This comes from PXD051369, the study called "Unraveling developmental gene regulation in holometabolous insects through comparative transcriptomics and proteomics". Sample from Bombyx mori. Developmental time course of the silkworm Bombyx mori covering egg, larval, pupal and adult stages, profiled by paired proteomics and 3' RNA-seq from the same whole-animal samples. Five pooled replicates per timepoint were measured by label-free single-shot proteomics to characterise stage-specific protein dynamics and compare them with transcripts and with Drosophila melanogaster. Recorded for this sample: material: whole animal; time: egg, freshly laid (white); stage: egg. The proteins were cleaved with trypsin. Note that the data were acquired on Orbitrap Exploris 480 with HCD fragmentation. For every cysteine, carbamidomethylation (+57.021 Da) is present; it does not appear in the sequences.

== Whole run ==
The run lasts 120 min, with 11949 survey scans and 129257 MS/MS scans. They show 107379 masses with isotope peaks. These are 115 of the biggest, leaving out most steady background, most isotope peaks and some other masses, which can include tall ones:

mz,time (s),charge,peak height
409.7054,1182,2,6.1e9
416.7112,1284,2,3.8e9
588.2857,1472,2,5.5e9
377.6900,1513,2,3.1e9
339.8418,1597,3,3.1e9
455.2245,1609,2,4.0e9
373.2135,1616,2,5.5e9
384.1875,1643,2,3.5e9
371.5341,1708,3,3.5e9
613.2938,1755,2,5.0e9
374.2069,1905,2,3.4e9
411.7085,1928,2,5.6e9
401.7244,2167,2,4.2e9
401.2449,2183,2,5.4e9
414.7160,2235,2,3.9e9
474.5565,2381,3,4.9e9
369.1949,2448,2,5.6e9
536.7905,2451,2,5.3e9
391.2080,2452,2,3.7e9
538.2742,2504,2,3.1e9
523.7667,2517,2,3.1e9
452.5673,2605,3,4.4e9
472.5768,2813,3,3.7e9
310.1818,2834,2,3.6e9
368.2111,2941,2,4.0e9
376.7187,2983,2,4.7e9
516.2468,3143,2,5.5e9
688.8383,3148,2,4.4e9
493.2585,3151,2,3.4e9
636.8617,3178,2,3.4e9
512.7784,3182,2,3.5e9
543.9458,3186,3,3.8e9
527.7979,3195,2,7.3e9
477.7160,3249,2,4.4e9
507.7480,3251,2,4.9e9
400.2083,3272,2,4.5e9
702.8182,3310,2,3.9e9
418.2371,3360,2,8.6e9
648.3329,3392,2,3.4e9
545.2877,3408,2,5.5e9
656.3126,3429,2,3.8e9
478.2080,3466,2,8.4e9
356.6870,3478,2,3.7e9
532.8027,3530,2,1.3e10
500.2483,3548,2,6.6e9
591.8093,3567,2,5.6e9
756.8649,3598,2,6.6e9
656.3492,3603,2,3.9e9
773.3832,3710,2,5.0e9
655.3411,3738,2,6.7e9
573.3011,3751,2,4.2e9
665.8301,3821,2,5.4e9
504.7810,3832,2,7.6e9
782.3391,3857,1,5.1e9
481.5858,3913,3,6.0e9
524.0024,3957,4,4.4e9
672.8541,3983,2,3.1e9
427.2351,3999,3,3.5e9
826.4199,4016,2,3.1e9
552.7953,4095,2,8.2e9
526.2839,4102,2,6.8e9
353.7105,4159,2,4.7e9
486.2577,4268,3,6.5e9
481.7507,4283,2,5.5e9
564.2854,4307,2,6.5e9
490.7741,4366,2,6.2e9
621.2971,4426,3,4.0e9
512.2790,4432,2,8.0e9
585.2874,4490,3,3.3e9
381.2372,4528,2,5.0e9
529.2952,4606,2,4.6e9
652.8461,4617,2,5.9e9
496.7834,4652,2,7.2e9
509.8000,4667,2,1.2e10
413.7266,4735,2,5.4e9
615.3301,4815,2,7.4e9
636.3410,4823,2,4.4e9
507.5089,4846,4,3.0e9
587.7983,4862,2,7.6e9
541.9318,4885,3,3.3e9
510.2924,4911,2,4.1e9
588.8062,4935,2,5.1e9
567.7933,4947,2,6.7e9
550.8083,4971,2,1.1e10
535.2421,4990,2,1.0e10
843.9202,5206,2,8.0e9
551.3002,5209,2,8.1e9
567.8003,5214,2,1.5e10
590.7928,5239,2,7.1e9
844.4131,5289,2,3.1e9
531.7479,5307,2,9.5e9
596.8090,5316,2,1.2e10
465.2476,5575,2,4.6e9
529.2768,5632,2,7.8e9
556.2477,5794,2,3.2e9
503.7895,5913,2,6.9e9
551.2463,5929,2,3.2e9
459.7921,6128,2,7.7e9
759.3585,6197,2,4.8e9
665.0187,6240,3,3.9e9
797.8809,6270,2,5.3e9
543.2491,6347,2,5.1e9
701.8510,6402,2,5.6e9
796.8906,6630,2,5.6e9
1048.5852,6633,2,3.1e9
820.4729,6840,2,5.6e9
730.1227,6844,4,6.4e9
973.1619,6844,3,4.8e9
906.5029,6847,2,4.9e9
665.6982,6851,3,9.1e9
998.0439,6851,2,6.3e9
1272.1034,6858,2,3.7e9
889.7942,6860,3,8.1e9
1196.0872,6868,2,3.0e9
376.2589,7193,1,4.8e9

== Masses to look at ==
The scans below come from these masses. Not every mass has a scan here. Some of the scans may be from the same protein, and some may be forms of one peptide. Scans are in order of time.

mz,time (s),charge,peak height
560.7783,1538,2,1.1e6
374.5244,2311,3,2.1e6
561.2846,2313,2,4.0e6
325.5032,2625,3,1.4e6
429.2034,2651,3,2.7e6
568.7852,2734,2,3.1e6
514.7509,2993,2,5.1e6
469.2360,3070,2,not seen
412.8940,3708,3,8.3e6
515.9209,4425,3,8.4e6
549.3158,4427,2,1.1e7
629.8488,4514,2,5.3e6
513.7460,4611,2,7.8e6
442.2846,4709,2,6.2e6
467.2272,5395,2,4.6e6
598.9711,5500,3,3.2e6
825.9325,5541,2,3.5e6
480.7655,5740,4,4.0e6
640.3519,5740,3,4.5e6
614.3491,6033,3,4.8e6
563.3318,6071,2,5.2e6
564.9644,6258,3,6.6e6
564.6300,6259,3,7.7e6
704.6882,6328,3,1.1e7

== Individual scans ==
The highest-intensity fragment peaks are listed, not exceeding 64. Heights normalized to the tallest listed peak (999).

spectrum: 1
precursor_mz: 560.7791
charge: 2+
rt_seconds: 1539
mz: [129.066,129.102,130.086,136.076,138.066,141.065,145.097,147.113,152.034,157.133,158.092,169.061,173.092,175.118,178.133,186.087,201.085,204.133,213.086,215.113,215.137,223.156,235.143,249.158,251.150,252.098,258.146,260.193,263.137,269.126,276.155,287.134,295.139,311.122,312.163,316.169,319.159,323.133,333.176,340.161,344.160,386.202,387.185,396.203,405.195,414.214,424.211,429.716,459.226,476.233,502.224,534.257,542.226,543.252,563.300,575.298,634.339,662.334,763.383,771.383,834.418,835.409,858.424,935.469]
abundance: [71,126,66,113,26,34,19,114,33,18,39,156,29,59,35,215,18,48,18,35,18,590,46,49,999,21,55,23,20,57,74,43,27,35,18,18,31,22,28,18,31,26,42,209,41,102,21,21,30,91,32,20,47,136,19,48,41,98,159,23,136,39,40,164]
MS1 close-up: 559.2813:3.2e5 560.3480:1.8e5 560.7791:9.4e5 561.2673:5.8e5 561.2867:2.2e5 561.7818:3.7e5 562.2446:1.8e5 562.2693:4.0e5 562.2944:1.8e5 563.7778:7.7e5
Peptide: GQTATSVAEEK - high, 99%
Protein: Persulfide dioxygenase ETHE1, mitochondrial (A0A8R2ALV0)
Peak assignments: b2 = 186.087 | y9 = 935.469 | y7 = 763.383 | b2-NH3 = 169.061 | y8 = 834.418 | y1-H2O = 129.102 | y1 = 147.113 | y6 = 662.334 | y4 = 476.233 | y2 = 276.155 | y1-NH3 = 130.086 | b3-H2O = 269.126 | y2-H2O = 258.146 | y5 = 575.298 | b3 = 287.134 | y3-H2O = 387.185 | y3 = 405.195 | a2 = 158.092 | b4-H2O = 340.161

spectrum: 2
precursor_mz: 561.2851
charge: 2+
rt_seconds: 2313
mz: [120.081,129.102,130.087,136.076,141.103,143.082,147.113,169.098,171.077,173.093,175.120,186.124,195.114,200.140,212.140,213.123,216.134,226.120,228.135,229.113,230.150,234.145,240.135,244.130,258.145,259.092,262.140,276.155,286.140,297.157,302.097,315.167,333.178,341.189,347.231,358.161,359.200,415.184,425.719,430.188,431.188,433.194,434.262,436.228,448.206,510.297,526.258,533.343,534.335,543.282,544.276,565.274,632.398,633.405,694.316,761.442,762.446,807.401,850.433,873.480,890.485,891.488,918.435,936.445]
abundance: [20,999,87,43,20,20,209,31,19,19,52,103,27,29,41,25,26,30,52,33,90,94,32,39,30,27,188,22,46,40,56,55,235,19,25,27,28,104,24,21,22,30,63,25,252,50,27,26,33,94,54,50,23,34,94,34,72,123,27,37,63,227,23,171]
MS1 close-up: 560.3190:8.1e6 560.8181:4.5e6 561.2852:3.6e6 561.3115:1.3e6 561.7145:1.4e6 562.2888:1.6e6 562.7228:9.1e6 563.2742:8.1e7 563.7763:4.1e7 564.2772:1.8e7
Peptide: GKELEEFNR - high, 99%
Protein: Beta-ureidopropionase (101737692, A0A8R1WJ61)
Peak assignments: y7 = 936.445 | y6 = 807.401 | b2 = 186.124 | y5 = 694.316 | b3 = 315.167 | y1 = 175.120 | y4 = 565.274 | b3-H2O = 297.157 | b2-NH3 = 169.098 | y3 = 436.228 | y7-H2O = 918.435 | imm F = 120.081
Further peaks fit a co-eluting peptide: TKEEVVSLSK, charge 2, m/z 560.32; its peaks: y1 = 147.113 | b2 = 230.150 | y2 = 234.145 | y3 = 347.231 | y4 = 434.262 | y6 = 632.398 | y7 = 761.442 | y8 = 890.485

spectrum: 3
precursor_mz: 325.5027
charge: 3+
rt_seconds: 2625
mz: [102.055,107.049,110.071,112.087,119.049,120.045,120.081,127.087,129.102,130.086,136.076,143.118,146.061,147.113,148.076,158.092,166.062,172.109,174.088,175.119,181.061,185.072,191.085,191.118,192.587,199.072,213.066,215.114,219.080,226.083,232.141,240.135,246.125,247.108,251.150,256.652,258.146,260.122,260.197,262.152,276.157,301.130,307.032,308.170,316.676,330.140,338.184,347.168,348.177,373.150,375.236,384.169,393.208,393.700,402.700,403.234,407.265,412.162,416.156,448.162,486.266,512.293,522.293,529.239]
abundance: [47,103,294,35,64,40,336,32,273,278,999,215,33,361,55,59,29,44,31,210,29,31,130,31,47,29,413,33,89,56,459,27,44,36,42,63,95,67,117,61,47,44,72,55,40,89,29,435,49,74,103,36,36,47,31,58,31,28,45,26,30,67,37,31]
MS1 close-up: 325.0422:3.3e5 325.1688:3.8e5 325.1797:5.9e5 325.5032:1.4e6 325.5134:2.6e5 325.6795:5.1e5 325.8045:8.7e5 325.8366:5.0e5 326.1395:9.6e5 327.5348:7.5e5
Peptide: GLHYDIEK - fairly high, 95%
Protein: 5'-nucleotidase domain-containing protein 3 (A0A8R2QRI5)
Peak assignments: imm Y = 136.076 | y1 = 147.113 | imm H = 110.071 | y1-NH3 = 130.086 | y1-H2O = 129.102 | a2 = 143.118 | y2-H2O = 258.146 | b3 = 308.170 | y2 = 276.157 | y6-H2O++ = 393.700 | imm E = 102.055 | internal-HYD = 416.156 | y6++ = 402.700 | internal-LHYD = 529.239

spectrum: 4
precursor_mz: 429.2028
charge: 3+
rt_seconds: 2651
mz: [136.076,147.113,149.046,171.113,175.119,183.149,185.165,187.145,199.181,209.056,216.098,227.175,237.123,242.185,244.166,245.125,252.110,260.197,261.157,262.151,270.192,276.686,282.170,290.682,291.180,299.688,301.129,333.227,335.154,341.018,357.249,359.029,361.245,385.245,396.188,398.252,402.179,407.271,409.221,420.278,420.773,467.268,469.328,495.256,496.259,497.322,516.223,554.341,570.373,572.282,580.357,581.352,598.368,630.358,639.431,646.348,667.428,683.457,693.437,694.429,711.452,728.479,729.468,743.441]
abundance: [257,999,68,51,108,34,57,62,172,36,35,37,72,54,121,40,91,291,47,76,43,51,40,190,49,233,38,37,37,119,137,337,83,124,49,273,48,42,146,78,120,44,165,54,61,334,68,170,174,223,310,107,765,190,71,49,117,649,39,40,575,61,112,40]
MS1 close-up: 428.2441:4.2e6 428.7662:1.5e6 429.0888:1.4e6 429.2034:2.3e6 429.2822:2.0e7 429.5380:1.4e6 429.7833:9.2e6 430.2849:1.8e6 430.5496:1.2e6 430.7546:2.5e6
Peptide: TYHNPTYFSR - fairly high, 90%
Protein: 5'-nucleotidase domain-containing protein 3 (A0A8R2QRI5)
Peak assignments: imm Y = 136.076 | y4 = 572.282 | y3 = 409.221 | y1 = 175.119 | y2 = 262.151 | a2 = 237.123 | b4 = 516.223 | b3 = 402.179 | y2-NH3 = 245.125

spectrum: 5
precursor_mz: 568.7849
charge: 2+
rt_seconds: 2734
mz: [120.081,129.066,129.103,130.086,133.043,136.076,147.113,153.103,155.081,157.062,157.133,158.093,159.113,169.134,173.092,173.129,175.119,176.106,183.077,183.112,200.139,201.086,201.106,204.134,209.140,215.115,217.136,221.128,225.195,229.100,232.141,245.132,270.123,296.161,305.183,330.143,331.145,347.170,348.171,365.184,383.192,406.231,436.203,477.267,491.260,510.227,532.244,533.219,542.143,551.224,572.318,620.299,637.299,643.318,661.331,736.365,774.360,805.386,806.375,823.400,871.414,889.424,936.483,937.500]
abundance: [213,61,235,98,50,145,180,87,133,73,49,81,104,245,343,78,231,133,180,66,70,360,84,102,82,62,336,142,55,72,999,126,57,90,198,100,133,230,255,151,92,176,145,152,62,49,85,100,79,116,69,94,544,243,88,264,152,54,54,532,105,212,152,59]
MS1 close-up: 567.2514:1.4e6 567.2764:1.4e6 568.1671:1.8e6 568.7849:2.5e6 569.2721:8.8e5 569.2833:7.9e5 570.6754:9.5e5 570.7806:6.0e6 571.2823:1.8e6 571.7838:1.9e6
Peptide: EALSVCATTGK - high, 99%
Protein: Anamorsin homolog (101735486, A0A8R1WNG9)
Peak assignments: y6 = 637.299 | y8 = 823.400 | b2 = 201.086 | a2 = 173.092 | y7 = 736.365 | y1-H2O = 129.103 | y3 = 305.183 | y1 = 147.113 | b2-H2O = 183.077 | y4 = 406.231 | y5 = 477.267 | y9 = 936.483 | internal-VCA = 331.145 | y2 = 204.134 | y1-NH3 = 130.086 | b4-H2O = 383.192 | b3-H2O = 296.161 | y8-NH3 = 806.375 | y8-H2O = 805.386 | imm C(cam) = 133.043

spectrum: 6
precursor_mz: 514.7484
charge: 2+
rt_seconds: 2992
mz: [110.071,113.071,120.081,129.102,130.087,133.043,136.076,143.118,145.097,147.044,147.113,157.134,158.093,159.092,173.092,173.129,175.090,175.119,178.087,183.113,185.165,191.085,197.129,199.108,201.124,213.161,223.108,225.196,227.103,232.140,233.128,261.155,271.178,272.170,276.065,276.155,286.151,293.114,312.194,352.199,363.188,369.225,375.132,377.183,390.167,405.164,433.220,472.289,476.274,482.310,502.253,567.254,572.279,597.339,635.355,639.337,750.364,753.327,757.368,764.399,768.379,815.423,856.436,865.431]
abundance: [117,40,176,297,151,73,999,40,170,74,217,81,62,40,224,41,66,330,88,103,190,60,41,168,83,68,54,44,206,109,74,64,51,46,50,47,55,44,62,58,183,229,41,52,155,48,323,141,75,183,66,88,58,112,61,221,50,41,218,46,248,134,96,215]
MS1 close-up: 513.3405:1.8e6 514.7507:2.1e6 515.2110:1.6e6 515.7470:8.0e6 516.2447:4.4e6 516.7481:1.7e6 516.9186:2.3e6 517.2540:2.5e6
Peptide: YPEYISEK - high, 99%
Protein: Aurora kinase (A0A8R2AQJ5)
Peak assignments: imm Y = 136.076 | y7++ = 433.220 | y1-H2O = 129.102 | y6 = 768.379 | y5 = 639.337 | y1 = 147.113 | y7 = 865.431 | y3 = 363.188 | b3 = 390.167 | y1-NH3 = 130.087 | y4 = 476.274 | a2 = 233.128 | y6-H2O = 750.364 | y2 = 276.155

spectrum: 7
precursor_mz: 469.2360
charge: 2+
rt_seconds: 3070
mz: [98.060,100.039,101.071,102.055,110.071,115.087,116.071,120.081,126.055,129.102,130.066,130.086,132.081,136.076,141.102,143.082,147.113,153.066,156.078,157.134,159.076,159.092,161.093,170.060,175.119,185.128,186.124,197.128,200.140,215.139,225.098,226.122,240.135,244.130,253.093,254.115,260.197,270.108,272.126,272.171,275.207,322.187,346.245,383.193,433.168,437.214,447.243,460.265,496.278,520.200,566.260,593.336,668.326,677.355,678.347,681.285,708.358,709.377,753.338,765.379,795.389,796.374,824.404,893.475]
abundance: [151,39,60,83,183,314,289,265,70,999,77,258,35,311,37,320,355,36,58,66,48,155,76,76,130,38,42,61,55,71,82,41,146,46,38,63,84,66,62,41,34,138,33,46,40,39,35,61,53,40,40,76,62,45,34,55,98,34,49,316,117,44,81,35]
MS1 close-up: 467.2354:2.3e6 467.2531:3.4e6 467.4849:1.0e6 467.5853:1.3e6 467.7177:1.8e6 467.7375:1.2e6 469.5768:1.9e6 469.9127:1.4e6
Peptide: AASN(+0.98)GFEIK - high, 99%
Protein: Beta-ureidopropionase (101737692, A0A8R1WJ61)
Peak assignments: y1-H2O = 129.102 | y1 = 147.113 | b2 = 143.082 | a2 = 115.087 | imm F = 120.081 | y1-NH3 = 130.086 | y7 = 795.389 | y6 = 708.358 | y2 = 260.197 | imm E = 102.055 | y5 = 593.336

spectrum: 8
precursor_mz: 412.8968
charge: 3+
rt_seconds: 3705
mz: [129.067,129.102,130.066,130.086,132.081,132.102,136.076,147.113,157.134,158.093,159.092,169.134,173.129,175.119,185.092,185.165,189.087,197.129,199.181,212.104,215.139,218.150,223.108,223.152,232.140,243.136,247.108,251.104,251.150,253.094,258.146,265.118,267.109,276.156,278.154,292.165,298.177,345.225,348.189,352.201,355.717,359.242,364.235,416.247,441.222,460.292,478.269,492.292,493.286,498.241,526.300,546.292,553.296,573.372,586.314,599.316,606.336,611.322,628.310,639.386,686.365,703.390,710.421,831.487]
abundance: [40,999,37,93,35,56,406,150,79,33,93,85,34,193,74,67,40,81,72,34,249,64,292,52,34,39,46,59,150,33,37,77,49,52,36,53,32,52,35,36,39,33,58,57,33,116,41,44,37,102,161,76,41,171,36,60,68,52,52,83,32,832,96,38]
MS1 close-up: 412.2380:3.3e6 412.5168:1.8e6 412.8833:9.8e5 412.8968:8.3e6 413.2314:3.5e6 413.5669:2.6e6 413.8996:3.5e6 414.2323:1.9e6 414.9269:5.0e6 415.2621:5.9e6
Peptide: LEYKPNFAVR - high, 99%
Protein: 5'-nucleotidase domain-containing protein 3 (A0A8R2QRI5)
Peak assignments: y6 = 703.390 | imm Y = 136.076 | a2 = 215.139 | y1 = 175.119 | y5 = 606.336 | y7++ = 416.247 | y3 = 345.225 | y4 = 492.292 | y9-H2O++ = 553.296 | b2 = 243.136 | y7 = 831.487 | y6++ = 352.201 | y1-NH3 = 158.093 | y6-NH3 = 686.365

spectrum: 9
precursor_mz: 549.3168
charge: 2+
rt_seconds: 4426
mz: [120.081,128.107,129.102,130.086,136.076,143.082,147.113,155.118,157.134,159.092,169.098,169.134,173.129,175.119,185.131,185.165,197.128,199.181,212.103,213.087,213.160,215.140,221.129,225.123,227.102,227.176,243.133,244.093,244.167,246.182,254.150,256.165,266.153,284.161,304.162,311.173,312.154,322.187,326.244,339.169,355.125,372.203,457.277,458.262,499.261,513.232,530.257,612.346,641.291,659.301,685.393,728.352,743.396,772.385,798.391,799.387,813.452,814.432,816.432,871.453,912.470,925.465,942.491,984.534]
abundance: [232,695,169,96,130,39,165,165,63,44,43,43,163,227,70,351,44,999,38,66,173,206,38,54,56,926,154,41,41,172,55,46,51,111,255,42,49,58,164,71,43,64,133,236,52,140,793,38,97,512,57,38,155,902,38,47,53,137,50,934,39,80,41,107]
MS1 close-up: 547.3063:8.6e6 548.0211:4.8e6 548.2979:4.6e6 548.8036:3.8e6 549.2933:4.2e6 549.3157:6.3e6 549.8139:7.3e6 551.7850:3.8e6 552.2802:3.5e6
Peptide: LLVIEPEER - high, 99%
Protein: Aurora kinase (A0A8R2AQJ5)
Peak assignments: a2 = 199.181 | y7 = 871.453 | b2 = 227.176 | y6 = 772.385 | y4 = 530.257 | y5 = 659.301 | internal-LV-CO = 185.165 | y2 = 304.162 | y1 = 175.119 | internal-IE-CO = 215.140 | internal-LV = 213.160 | b3 = 326.244 | internal-IE = 243.133 | y4-NH3 = 513.232 | y8 = 984.534 | y5-H2O = 641.291 | internal-EP = 227.102 | internal-IE-H2O = 225.123

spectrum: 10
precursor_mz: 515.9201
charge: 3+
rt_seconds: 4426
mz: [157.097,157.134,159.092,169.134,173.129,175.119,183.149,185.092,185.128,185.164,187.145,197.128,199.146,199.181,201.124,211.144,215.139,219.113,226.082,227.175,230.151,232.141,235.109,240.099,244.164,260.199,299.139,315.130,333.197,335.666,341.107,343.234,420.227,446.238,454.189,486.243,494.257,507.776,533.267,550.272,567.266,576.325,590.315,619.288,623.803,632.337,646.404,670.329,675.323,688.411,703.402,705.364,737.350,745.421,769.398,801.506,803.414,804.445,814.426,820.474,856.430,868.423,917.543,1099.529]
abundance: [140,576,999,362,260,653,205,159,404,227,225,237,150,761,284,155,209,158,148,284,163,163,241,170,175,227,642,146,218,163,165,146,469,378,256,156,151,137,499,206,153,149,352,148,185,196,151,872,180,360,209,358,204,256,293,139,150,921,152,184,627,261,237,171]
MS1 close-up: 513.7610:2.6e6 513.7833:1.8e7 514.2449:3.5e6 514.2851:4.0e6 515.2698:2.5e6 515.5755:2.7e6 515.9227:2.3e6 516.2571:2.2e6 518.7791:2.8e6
Peptide: IADFGWSVHSPSSR - high, 99%
Protein: Aurora kinase (A0A8R2AQJ5)
Peak assignments: imm W = 159.092 | y6 = 670.329 | y1 = 175.119 | y8 = 856.430 | a2 = 157.134 | y5 = 533.267 | b2 = 185.128 | y4 = 446.238 | y7 = 769.398 | y10++ = 550.272 | y11++ = 623.803 | y10 = 1099.529 | y6++ = 335.666 | b5-H2O = 486.243

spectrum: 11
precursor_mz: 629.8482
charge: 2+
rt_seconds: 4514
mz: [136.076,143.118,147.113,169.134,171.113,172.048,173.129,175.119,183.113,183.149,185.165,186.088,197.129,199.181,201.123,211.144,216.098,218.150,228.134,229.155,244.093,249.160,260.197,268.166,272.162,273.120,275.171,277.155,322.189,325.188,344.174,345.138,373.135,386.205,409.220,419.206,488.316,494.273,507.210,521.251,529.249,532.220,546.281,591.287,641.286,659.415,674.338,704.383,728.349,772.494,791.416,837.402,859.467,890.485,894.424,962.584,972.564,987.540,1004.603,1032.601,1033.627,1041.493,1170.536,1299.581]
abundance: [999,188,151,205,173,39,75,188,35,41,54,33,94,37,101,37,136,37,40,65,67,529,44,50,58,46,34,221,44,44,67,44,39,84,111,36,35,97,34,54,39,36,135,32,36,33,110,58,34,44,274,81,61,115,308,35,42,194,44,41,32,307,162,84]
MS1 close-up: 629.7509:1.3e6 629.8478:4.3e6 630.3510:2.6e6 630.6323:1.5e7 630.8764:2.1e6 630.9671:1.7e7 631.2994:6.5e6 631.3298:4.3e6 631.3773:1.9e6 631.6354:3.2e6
Peptide: GLTPVSTDEVLK - high, 99%
Protein: 5'-nucleotidase domain-containing protein 3 (A0A8R2QRI5)
Peak assignments: y7 = 791.416 | y9 = 987.540 | a2 = 143.118 | b2 = 171.113 | y1 = 147.113 | y8 = 890.485 | y9++ = 494.273 | b3 = 272.162 | y6 = 704.383 | y2 = 260.197

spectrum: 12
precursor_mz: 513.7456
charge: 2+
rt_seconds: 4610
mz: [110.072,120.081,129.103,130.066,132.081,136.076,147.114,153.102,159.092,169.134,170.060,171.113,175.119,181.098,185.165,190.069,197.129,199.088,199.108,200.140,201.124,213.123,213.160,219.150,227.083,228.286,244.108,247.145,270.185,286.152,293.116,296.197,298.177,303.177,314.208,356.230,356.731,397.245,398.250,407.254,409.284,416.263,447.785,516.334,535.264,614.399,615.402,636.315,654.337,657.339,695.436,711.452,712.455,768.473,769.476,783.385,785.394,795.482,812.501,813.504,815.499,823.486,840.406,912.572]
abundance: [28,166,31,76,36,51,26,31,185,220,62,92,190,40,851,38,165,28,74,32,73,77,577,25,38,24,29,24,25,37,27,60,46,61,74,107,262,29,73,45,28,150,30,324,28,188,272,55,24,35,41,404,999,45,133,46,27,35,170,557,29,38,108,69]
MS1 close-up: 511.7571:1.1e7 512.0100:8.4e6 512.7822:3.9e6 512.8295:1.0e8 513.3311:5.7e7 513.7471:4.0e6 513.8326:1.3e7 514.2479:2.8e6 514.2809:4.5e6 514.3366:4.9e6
Peptide: WGFTMTQR - fairly high, 90%
Protein: Beta-ureidopropionase (101737692, A0A8R1WJ61)
Peak assignments: y1 = 175.119 | imm W = 159.092 | imm F = 120.081 | y7 = 840.406 | y2 = 303.177 | y5 = 636.315 | y6 = 783.385 | y2-NH3 = 286.152 | b2 = 244.108 | y4 = 535.264
Further peaks fit a co-eluting peptide: LVTPVVLQR, charge 2, m/z 512.83; its peaks: b2 = 213.160 | b3 = 314.208 | y3 = 416.263 | y5 = 614.399 | y6 = 711.452 | y7 = 812.501

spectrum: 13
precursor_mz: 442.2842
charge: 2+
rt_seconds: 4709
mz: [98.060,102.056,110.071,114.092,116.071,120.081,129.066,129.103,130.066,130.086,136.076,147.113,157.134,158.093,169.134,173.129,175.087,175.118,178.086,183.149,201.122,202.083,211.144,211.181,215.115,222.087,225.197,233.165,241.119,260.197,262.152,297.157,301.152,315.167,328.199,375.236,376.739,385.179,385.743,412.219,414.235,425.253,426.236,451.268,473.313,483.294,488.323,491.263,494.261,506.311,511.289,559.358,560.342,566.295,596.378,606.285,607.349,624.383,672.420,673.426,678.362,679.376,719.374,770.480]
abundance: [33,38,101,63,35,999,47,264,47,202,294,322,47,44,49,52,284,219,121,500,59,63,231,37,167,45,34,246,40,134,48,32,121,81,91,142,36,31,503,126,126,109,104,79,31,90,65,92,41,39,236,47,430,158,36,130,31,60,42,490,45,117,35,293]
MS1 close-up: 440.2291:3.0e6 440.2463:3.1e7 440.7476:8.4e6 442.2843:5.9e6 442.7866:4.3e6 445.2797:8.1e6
Peptide: LPLSNVLK - high, 99%
Protein: Aurora kinase (A0A8R2AQJ5)
Peak assignments: y7++ = 385.743 | a2 = 183.149 | y6 = 673.426 | y5 = 560.342 | y1 = 147.113 | y7 = 770.480 | y1-H2O = 129.103 | internal-PLSNV = 511.289 | b2 = 211.144 | y1-NH3 = 130.086 | y2 = 260.197 | internal-PLSN = 412.219 | internal-LSNV = 414.235 | internal-SNV = 301.152 | internal-LSN = 315.167 | y7-H2O++ = 376.739 | internal-LSN-H2O = 297.157 | b6-NH3 = 607.349 | y4 = 473.313

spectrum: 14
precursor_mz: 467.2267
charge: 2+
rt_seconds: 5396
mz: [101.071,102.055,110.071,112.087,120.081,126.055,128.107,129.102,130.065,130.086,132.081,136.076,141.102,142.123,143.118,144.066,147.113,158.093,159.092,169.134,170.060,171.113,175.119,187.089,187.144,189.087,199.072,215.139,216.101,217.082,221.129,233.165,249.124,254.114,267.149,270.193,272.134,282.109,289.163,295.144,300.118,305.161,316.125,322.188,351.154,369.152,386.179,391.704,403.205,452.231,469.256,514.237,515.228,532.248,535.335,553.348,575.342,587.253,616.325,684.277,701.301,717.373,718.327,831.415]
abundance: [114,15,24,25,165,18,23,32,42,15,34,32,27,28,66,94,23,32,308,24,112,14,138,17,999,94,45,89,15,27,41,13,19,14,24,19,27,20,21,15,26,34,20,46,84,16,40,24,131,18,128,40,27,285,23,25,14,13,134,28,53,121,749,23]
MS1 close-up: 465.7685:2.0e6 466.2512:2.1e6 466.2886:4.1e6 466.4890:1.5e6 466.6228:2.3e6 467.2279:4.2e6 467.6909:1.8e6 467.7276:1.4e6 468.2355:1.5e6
Peptide: DTTFFFR - fairly high, 90%
Protein: Persulfide dioxygenase ETHE1, mitochondrial (A0A8R2ALV0)
Peak assignments: imm F = 120.081 | y1 = 175.119 | y4 = 616.325 | y3 = 469.256 | y5 = 717.373 | a2 = 189.087 | y2 = 322.188 | b2-H2O = 199.072 | y2-NH3 = 305.161 | y1-NH3 = 158.093 | b2 = 217.082 | b3-H2O = 300.118 | imm R-NH3 = 112.087 | y3-NH3 = 452.231

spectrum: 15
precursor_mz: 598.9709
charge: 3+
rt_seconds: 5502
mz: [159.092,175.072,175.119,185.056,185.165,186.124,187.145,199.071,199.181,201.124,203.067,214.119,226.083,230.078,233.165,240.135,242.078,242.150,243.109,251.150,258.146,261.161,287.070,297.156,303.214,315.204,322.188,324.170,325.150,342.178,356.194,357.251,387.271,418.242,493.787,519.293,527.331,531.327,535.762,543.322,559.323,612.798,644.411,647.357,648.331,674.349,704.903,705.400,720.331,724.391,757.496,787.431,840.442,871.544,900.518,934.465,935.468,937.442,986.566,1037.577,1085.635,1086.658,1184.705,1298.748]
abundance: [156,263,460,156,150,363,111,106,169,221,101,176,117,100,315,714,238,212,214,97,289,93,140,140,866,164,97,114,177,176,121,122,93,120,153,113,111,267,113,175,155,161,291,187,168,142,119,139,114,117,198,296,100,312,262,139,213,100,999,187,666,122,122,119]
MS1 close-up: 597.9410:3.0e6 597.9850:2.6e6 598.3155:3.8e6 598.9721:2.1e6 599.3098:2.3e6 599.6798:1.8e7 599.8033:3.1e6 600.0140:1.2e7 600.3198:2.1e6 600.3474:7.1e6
Peptide: DSGAQADIHLLDGDLVR - high, 99%
Protein: Persulfide dioxygenase ETHE1, mitochondrial (A0A8R2ALV0)
Peak assignments: y1 = 175.119 | y7 = 787.431 | a2 = 175.072 | y8 = 900.518 | b3-H2O = 242.078 | y9 = 1037.577 | b2-H2O = 185.056 | y5 = 559.323 | y6 = 674.349 | y13-NH3++ = 724.391 | y9++ = 519.293 | b2 = 203.067 | y16++ = 840.442 | y3 = 387.271

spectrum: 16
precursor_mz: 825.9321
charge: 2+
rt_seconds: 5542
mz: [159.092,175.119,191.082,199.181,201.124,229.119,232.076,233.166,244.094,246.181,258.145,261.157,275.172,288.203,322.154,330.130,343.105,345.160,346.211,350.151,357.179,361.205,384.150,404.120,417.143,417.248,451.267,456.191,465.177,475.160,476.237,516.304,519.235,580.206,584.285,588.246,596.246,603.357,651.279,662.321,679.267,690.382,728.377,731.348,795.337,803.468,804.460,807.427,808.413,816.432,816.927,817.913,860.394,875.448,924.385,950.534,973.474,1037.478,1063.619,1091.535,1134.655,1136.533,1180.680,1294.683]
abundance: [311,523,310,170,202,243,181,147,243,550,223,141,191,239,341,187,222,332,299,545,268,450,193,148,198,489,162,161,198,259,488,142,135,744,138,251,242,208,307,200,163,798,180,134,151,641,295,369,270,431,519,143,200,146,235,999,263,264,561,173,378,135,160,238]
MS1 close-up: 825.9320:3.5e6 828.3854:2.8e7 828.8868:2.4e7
Peptide: IDQCALFISSVAAQK - high, 99%
Protein: Beta-ureidopropionase (101737692, A0A8R1WJ61)
Peak assignments: y9 = 950.534 | y7 = 690.382 | y8 = 803.468 | y10 = 1063.619 | prec-H2O++ = 816.927 | y4 = 417.248 | y11 = 1134.655 | internal-CAL = 345.160 | y3 = 346.211 | b3 = 357.179 | internal-DQCA = 475.160 | b5 = 588.246 | b2 = 229.119 | y12 = 1294.683 | y2-NH3 = 258.145 | y6 = 603.357 | a2 = 201.124 | y2 = 275.172

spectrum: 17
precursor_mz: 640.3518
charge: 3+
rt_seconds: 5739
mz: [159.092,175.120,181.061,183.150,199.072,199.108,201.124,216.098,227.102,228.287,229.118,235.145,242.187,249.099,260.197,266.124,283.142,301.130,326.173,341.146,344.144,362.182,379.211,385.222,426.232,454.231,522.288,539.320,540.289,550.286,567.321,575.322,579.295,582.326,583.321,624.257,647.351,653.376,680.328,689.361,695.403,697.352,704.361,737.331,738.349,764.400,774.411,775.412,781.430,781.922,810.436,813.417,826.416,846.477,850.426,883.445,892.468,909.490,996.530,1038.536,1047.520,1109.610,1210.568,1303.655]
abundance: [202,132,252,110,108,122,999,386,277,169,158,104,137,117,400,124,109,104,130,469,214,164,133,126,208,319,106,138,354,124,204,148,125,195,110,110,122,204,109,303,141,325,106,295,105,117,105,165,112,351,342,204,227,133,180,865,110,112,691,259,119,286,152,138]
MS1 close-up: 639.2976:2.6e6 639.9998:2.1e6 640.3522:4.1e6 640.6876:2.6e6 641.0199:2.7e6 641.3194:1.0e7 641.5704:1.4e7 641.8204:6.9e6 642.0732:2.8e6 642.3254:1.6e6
Peptide: DIKPENLLIGHNWELK - high, 99%
Protein: Aurora kinase (A0A8R2AQJ5)
Peak assignments: a2 = 201.124 | y7 = 883.445 | y8 = 996.530 | internal-PEN = 341.146 | y2 = 260.197 | y13++ = 781.922 | b7 = 810.436 | b6 = 697.352 | internal-PENL = 454.231 | y5 = 689.361 | y9 = 1109.610 | y6 = 826.416 | imm W = 159.092 | b2 = 229.118 | y4 = 575.322 | y2-H2O = 242.187 | b6-NH3 = 680.328

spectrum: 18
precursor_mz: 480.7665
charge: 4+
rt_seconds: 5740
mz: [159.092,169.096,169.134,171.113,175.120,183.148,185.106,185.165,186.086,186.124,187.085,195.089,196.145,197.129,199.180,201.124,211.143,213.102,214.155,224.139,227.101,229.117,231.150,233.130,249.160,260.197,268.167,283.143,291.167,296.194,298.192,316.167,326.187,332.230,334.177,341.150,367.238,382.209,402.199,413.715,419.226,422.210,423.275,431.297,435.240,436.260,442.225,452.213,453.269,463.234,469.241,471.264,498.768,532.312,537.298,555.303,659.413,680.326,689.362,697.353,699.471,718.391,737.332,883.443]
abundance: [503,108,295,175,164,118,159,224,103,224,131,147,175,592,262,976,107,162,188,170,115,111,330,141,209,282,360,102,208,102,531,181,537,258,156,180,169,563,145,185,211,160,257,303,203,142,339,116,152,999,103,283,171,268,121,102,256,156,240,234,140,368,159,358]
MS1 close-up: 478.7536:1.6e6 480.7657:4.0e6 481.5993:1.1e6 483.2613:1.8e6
Peptide: DIKPENLLIGHNWELK at M+1 - high, 99%
Protein: Aurora kinase (A0A8R2AQJ5)
Peak assignments: a2 = 201.124 | imm W = 159.092 | y7 = 883.443 | y7++ = 442.225 | y2 = 260.197 | y5 = 689.362 | b6 = 697.353 | y6++ = 413.715 | y8++ = 498.768 | b6-NH3 = 680.326 | b4-H2O = 436.260 | b2 = 229.117 | internal-KPEN = 469.241

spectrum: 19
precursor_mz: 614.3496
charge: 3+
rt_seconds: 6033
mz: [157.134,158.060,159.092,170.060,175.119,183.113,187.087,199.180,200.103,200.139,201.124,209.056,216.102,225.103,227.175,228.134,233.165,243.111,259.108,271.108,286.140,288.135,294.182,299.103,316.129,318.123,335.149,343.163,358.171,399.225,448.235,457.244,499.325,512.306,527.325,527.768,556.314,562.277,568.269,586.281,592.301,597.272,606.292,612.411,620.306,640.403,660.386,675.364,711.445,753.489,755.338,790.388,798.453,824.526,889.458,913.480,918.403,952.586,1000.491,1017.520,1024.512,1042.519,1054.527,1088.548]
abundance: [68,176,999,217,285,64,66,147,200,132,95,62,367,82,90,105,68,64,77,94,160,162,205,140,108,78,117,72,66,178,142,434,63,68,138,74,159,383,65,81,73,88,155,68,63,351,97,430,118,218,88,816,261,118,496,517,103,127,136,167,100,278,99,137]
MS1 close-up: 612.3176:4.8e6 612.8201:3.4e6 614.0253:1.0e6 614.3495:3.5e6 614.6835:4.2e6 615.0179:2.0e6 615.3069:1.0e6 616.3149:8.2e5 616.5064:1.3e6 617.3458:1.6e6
Peptide: IKDGLLIAQVDLNLCR - high, 99%
Protein: Beta-ureidopropionase (101737692, A0A8R1WJ61)
Peak assignments: y6 = 790.388 | y7 = 889.458 | y5 = 675.364 | y4 = 562.277 | b6 = 640.403 | y1 = 175.119 | b7 = 753.489 | internal-DGLL = 399.225 | y8 = 1017.520 | internal-DGL = 286.140 | y3 = 448.235 | b5 = 527.325 | y9 = 1088.548 | y8-NH3 = 1000.491 | b9 = 952.586 | b8 = 824.526 | y2 = 335.149 | y2-NH3 = 318.123 | internal-QVD = 343.163 | a6 = 612.411 | a5 = 499.325

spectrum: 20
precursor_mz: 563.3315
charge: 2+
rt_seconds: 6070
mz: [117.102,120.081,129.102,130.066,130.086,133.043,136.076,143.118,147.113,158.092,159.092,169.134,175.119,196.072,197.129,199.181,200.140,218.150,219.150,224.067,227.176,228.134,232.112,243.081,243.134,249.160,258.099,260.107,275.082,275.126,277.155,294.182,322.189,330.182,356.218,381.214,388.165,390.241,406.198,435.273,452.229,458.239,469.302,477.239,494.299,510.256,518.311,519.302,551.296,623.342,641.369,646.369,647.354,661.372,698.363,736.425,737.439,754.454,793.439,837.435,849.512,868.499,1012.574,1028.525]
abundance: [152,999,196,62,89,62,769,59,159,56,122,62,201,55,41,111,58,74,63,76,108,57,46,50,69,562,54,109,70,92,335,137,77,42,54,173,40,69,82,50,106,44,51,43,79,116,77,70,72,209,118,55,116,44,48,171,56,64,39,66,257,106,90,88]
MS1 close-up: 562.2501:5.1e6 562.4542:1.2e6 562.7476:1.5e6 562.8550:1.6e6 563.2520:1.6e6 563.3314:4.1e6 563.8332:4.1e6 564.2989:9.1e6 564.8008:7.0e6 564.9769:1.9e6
Peptide: IYLILEYAK - high, 99%
Protein: Aurora kinase (A0A8R2AQJ5)
Peak assignments: imm Y = 136.076 | a2 = 249.160 | b2 = 277.155 | y7 = 849.512 | y5 = 623.342 | y1-H2O = 129.102 | y3 = 381.214 | y6 = 736.425 | y1 = 147.113 | y4 = 510.256 | y8 = 1012.574 | y1-NH3 = 130.086 | internal-LEY = 406.198 | y2 = 218.150 | b3 = 390.241 | y2-H2O = 200.140 | internal-ILE = 356.218 | internal-LILE = 469.302 | internal-LEYA = 477.239

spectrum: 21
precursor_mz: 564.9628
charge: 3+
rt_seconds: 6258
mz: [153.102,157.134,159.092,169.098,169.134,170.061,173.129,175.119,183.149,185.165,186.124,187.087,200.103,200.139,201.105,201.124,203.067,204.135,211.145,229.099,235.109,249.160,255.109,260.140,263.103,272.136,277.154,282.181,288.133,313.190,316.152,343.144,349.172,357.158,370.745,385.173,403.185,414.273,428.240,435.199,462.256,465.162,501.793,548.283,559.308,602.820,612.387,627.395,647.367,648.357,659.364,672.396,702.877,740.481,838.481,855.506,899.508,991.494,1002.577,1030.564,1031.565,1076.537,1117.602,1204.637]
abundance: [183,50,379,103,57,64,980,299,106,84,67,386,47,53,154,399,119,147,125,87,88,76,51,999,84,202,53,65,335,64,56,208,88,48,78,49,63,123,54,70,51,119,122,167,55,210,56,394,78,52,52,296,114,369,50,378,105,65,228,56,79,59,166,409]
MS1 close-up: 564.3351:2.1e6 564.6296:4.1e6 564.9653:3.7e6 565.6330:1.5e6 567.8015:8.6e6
Peptide: TWSLSDFDLGRPLGK at M+1 - high, 99%
Protein: Aurora kinase (A0A8R2AQJ5)
Peak assignments: a2 = 260.140 | internal-SL-CO = 173.129 | y11 = 1204.637 | internal-SL = 201.124 | y6 = 627.395 | imm W = 159.092 | y8 = 855.506 | y7 = 740.481 | b2 = 288.133 | y9 = 1002.577 | y11++ = 602.820 | y10 = 1117.602 | y2 = 204.135 | internal-PL = 211.145 | y4 = 414.273 | y9++ = 501.793 | internal-SDFD = 465.162 | internal-SD = 203.067 | y13++ = 702.877 | internal-PL-CO = 183.149 | internal-DF-CO = 235.109 | internal-DF = 263.103 | y7++ = 370.745 | y2-H2O = 186.124 | internal-SLSD = 403.185 | internal-LSD = 316.152 | y10++ = 559.308 | y12++ = 659.364 | y8-NH3 = 838.481 | b3-H2O = 357.158

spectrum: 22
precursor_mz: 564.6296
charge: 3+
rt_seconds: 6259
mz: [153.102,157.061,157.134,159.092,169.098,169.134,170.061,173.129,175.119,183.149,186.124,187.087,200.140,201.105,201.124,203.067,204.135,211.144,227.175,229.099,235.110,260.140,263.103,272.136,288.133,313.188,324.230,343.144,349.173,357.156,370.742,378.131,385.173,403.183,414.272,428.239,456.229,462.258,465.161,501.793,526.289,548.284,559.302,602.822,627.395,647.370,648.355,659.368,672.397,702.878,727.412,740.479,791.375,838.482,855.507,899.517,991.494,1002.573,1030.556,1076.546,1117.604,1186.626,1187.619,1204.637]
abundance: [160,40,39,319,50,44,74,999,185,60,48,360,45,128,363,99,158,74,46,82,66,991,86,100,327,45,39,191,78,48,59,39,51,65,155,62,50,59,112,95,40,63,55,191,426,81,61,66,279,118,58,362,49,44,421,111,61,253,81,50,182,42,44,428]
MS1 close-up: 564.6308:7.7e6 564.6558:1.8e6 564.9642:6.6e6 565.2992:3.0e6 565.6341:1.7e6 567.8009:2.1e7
Peptide: TWSLSDFDLGRPLGK - high, 99%
Protein: Aurora kinase (A0A8R2AQJ5)
Peak assignments: internal-SL-CO = 173.129 | a2 = 260.140 | y11 = 1204.637 | y6 = 627.395 | y8 = 855.507 | internal-SL = 201.124 | y7 = 740.479 | b2 = 288.133 | imm W = 159.092 | y9 = 1002.573 | y11++ = 602.822 | y10 = 1117.604 | y2 = 204.135 | y4 = 414.272 | y13++ = 702.878 | internal-SDFD = 465.161 | internal-SD = 203.067 | y9++ = 501.793 | internal-DF = 263.103 | internal-PL = 211.144 | internal-DF-CO = 235.110 | y12++ = 659.368 | internal-SLSD = 403.183 | internal-PL-CO = 183.149 | y7++ = 370.742 | y10++ = 559.302 | y2-H2O = 186.124 | b3-H2O = 357.156 | y11-NH3 = 1187.619 | y8-NH3 = 838.482 | y11-H2O = 1186.626 | internal-DFD = 378.131

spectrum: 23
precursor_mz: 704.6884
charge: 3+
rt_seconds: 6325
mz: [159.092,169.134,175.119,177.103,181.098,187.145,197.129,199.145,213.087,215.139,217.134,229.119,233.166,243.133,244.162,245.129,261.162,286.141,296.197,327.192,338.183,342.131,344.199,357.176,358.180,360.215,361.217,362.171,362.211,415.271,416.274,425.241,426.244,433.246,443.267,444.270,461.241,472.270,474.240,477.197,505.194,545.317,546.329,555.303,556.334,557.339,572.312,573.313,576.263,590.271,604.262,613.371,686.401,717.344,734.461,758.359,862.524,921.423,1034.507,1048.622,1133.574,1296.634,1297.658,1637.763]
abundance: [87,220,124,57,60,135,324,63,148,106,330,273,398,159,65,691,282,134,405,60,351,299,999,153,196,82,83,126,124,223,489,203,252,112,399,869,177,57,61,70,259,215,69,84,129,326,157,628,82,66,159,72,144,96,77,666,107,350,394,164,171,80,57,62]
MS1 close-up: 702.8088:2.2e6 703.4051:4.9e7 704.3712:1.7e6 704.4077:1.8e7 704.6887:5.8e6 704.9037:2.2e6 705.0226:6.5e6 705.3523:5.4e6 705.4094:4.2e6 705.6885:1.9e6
Peptide: IFTLPDEYVLYPAHDYR - high, 99%
Protein: Persulfide dioxygenase ETHE1, mitochondrial (A0A8R2ALV0)
Peak assignments: b3-H2O = 344.199 | y6 = 758.359 | a2 = 233.166 | y8 = 1034.507 | y2 = 338.183 | y7 = 921.423 | internal-PDE = 342.131 | b2 = 261.162 | internal-PDEY = 505.194 | y9 = 1133.574 | internal-PDEYV = 604.262 | b3 = 362.211 | y1 = 175.119 | internal-PDEYVL = 717.344 | y10 = 1296.634 | y4 = 590.271 | y13 = 1637.763

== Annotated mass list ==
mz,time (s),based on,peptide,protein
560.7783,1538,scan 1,GQTATSVAEEK,"Persulfide dioxygenase ETHE1, mitochondrial (A0A8R2ALV0)"
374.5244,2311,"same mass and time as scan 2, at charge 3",GKELEEFNR,Beta-ureidopropionase (A0A8R1WJ61)
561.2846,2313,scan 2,GKELEEFNR,Beta-ureidopropionase (A0A8R1WJ61)
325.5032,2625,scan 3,GLHYDIEK,5'-nucleotidase domain-containing protein 3 (A0A8R2QRI5)
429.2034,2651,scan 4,TYHNPTYFSR,5'-nucleotidase domain-containing protein 3 (A0A8R2QRI5)
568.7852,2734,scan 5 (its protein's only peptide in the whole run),EALSVCATTGK,Anamorsin homolog (A0A8R1WNG9) (rests on one peptide)
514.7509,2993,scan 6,YPEYISEK,Aurora kinase (A0A8R2AQJ5)
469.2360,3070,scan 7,AASN(+0.98)GFEIK,Beta-ureidopropionase (A0A8R1WJ61)
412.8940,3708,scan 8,LEYKPNFAVR,5'-nucleotidase domain-containing protein 3 (A0A8R2QRI5)
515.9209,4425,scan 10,IADFGWSVHSPSSR,Aurora kinase (A0A8R2AQJ5)
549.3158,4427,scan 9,LLVIEPEER,Aurora kinase (A0A8R2AQJ5)
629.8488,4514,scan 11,GLTPVSTDEVLK,5'-nucleotidase domain-containing protein 3 (A0A8R2QRI5)
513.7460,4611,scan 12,WGFTMTQR,Beta-ureidopropionase (A0A8R1WJ61)
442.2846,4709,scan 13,LPLSNVLK,Aurora kinase (A0A8R2AQJ5)
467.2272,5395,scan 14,DTTFFFR,"Persulfide dioxygenase ETHE1, mitochondrial (A0A8R2ALV0)"
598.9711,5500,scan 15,DSGAQADIHLLDGDLVR,"Persulfide dioxygenase ETHE1, mitochondrial (A0A8R2ALV0)"
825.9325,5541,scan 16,IDQCALFISSVAAQK,Beta-ureidopropionase (A0A8R1WJ61)
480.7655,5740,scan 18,DIKPENLLIGHNWELK at M+1,Aurora kinase (A0A8R2AQJ5)
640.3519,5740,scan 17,DIKPENLLIGHNWELK,Aurora kinase (A0A8R2AQJ5)
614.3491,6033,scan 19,IKDGLLIAQVDLNLCR,Beta-ureidopropionase (A0A8R1WJ61)
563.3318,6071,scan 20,IYLILEYAK,Aurora kinase (A0A8R2AQJ5)
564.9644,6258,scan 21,TWSLSDFDLGRPLGK at M+1,Aurora kinase (A0A8R2AQJ5)
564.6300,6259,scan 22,TWSLSDFDLGRPLGK,Aurora kinase (A0A8R2AQJ5)
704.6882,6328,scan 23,IFTLPDEYVLYPAHDYR,"Persulfide dioxygenase ETHE1, mitochondrial (A0A8R2ALV0)"

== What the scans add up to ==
- Scans 1, 14, 15 and 23: 4 peptides of Persulfide dioxygenase ETHE1, mitochondrial (A0A8R2ALV0). These scans cover residues 34-40, 119-135 and 196-223 of its 264 residues.
- Scans 2, 7, 12, 16 and 19: 5 peptides of Beta-ureidopropionase (101737692, A0A8R1WJ61). These scans cover residues 19-27, 33-56, 334-349 and 355-362 of its 385 residues.
- Scans 3, 4, 8 and 11: 4 peptides of 5'-nucleotidase domain-containing protein 3 (A0A8R2QRI5). These scans cover residues 126-143, 163-174 and 476-485 of its 526 residues.
- Scans 6, 9, 10, 13, 17, 18, 20, 21 and 22: 7 peptides of Aurora kinase (A0A8R2AQJ5). These scans cover residues 74-88, 153-161, 203-232, 295-302 and 310-326 of its 348 residues.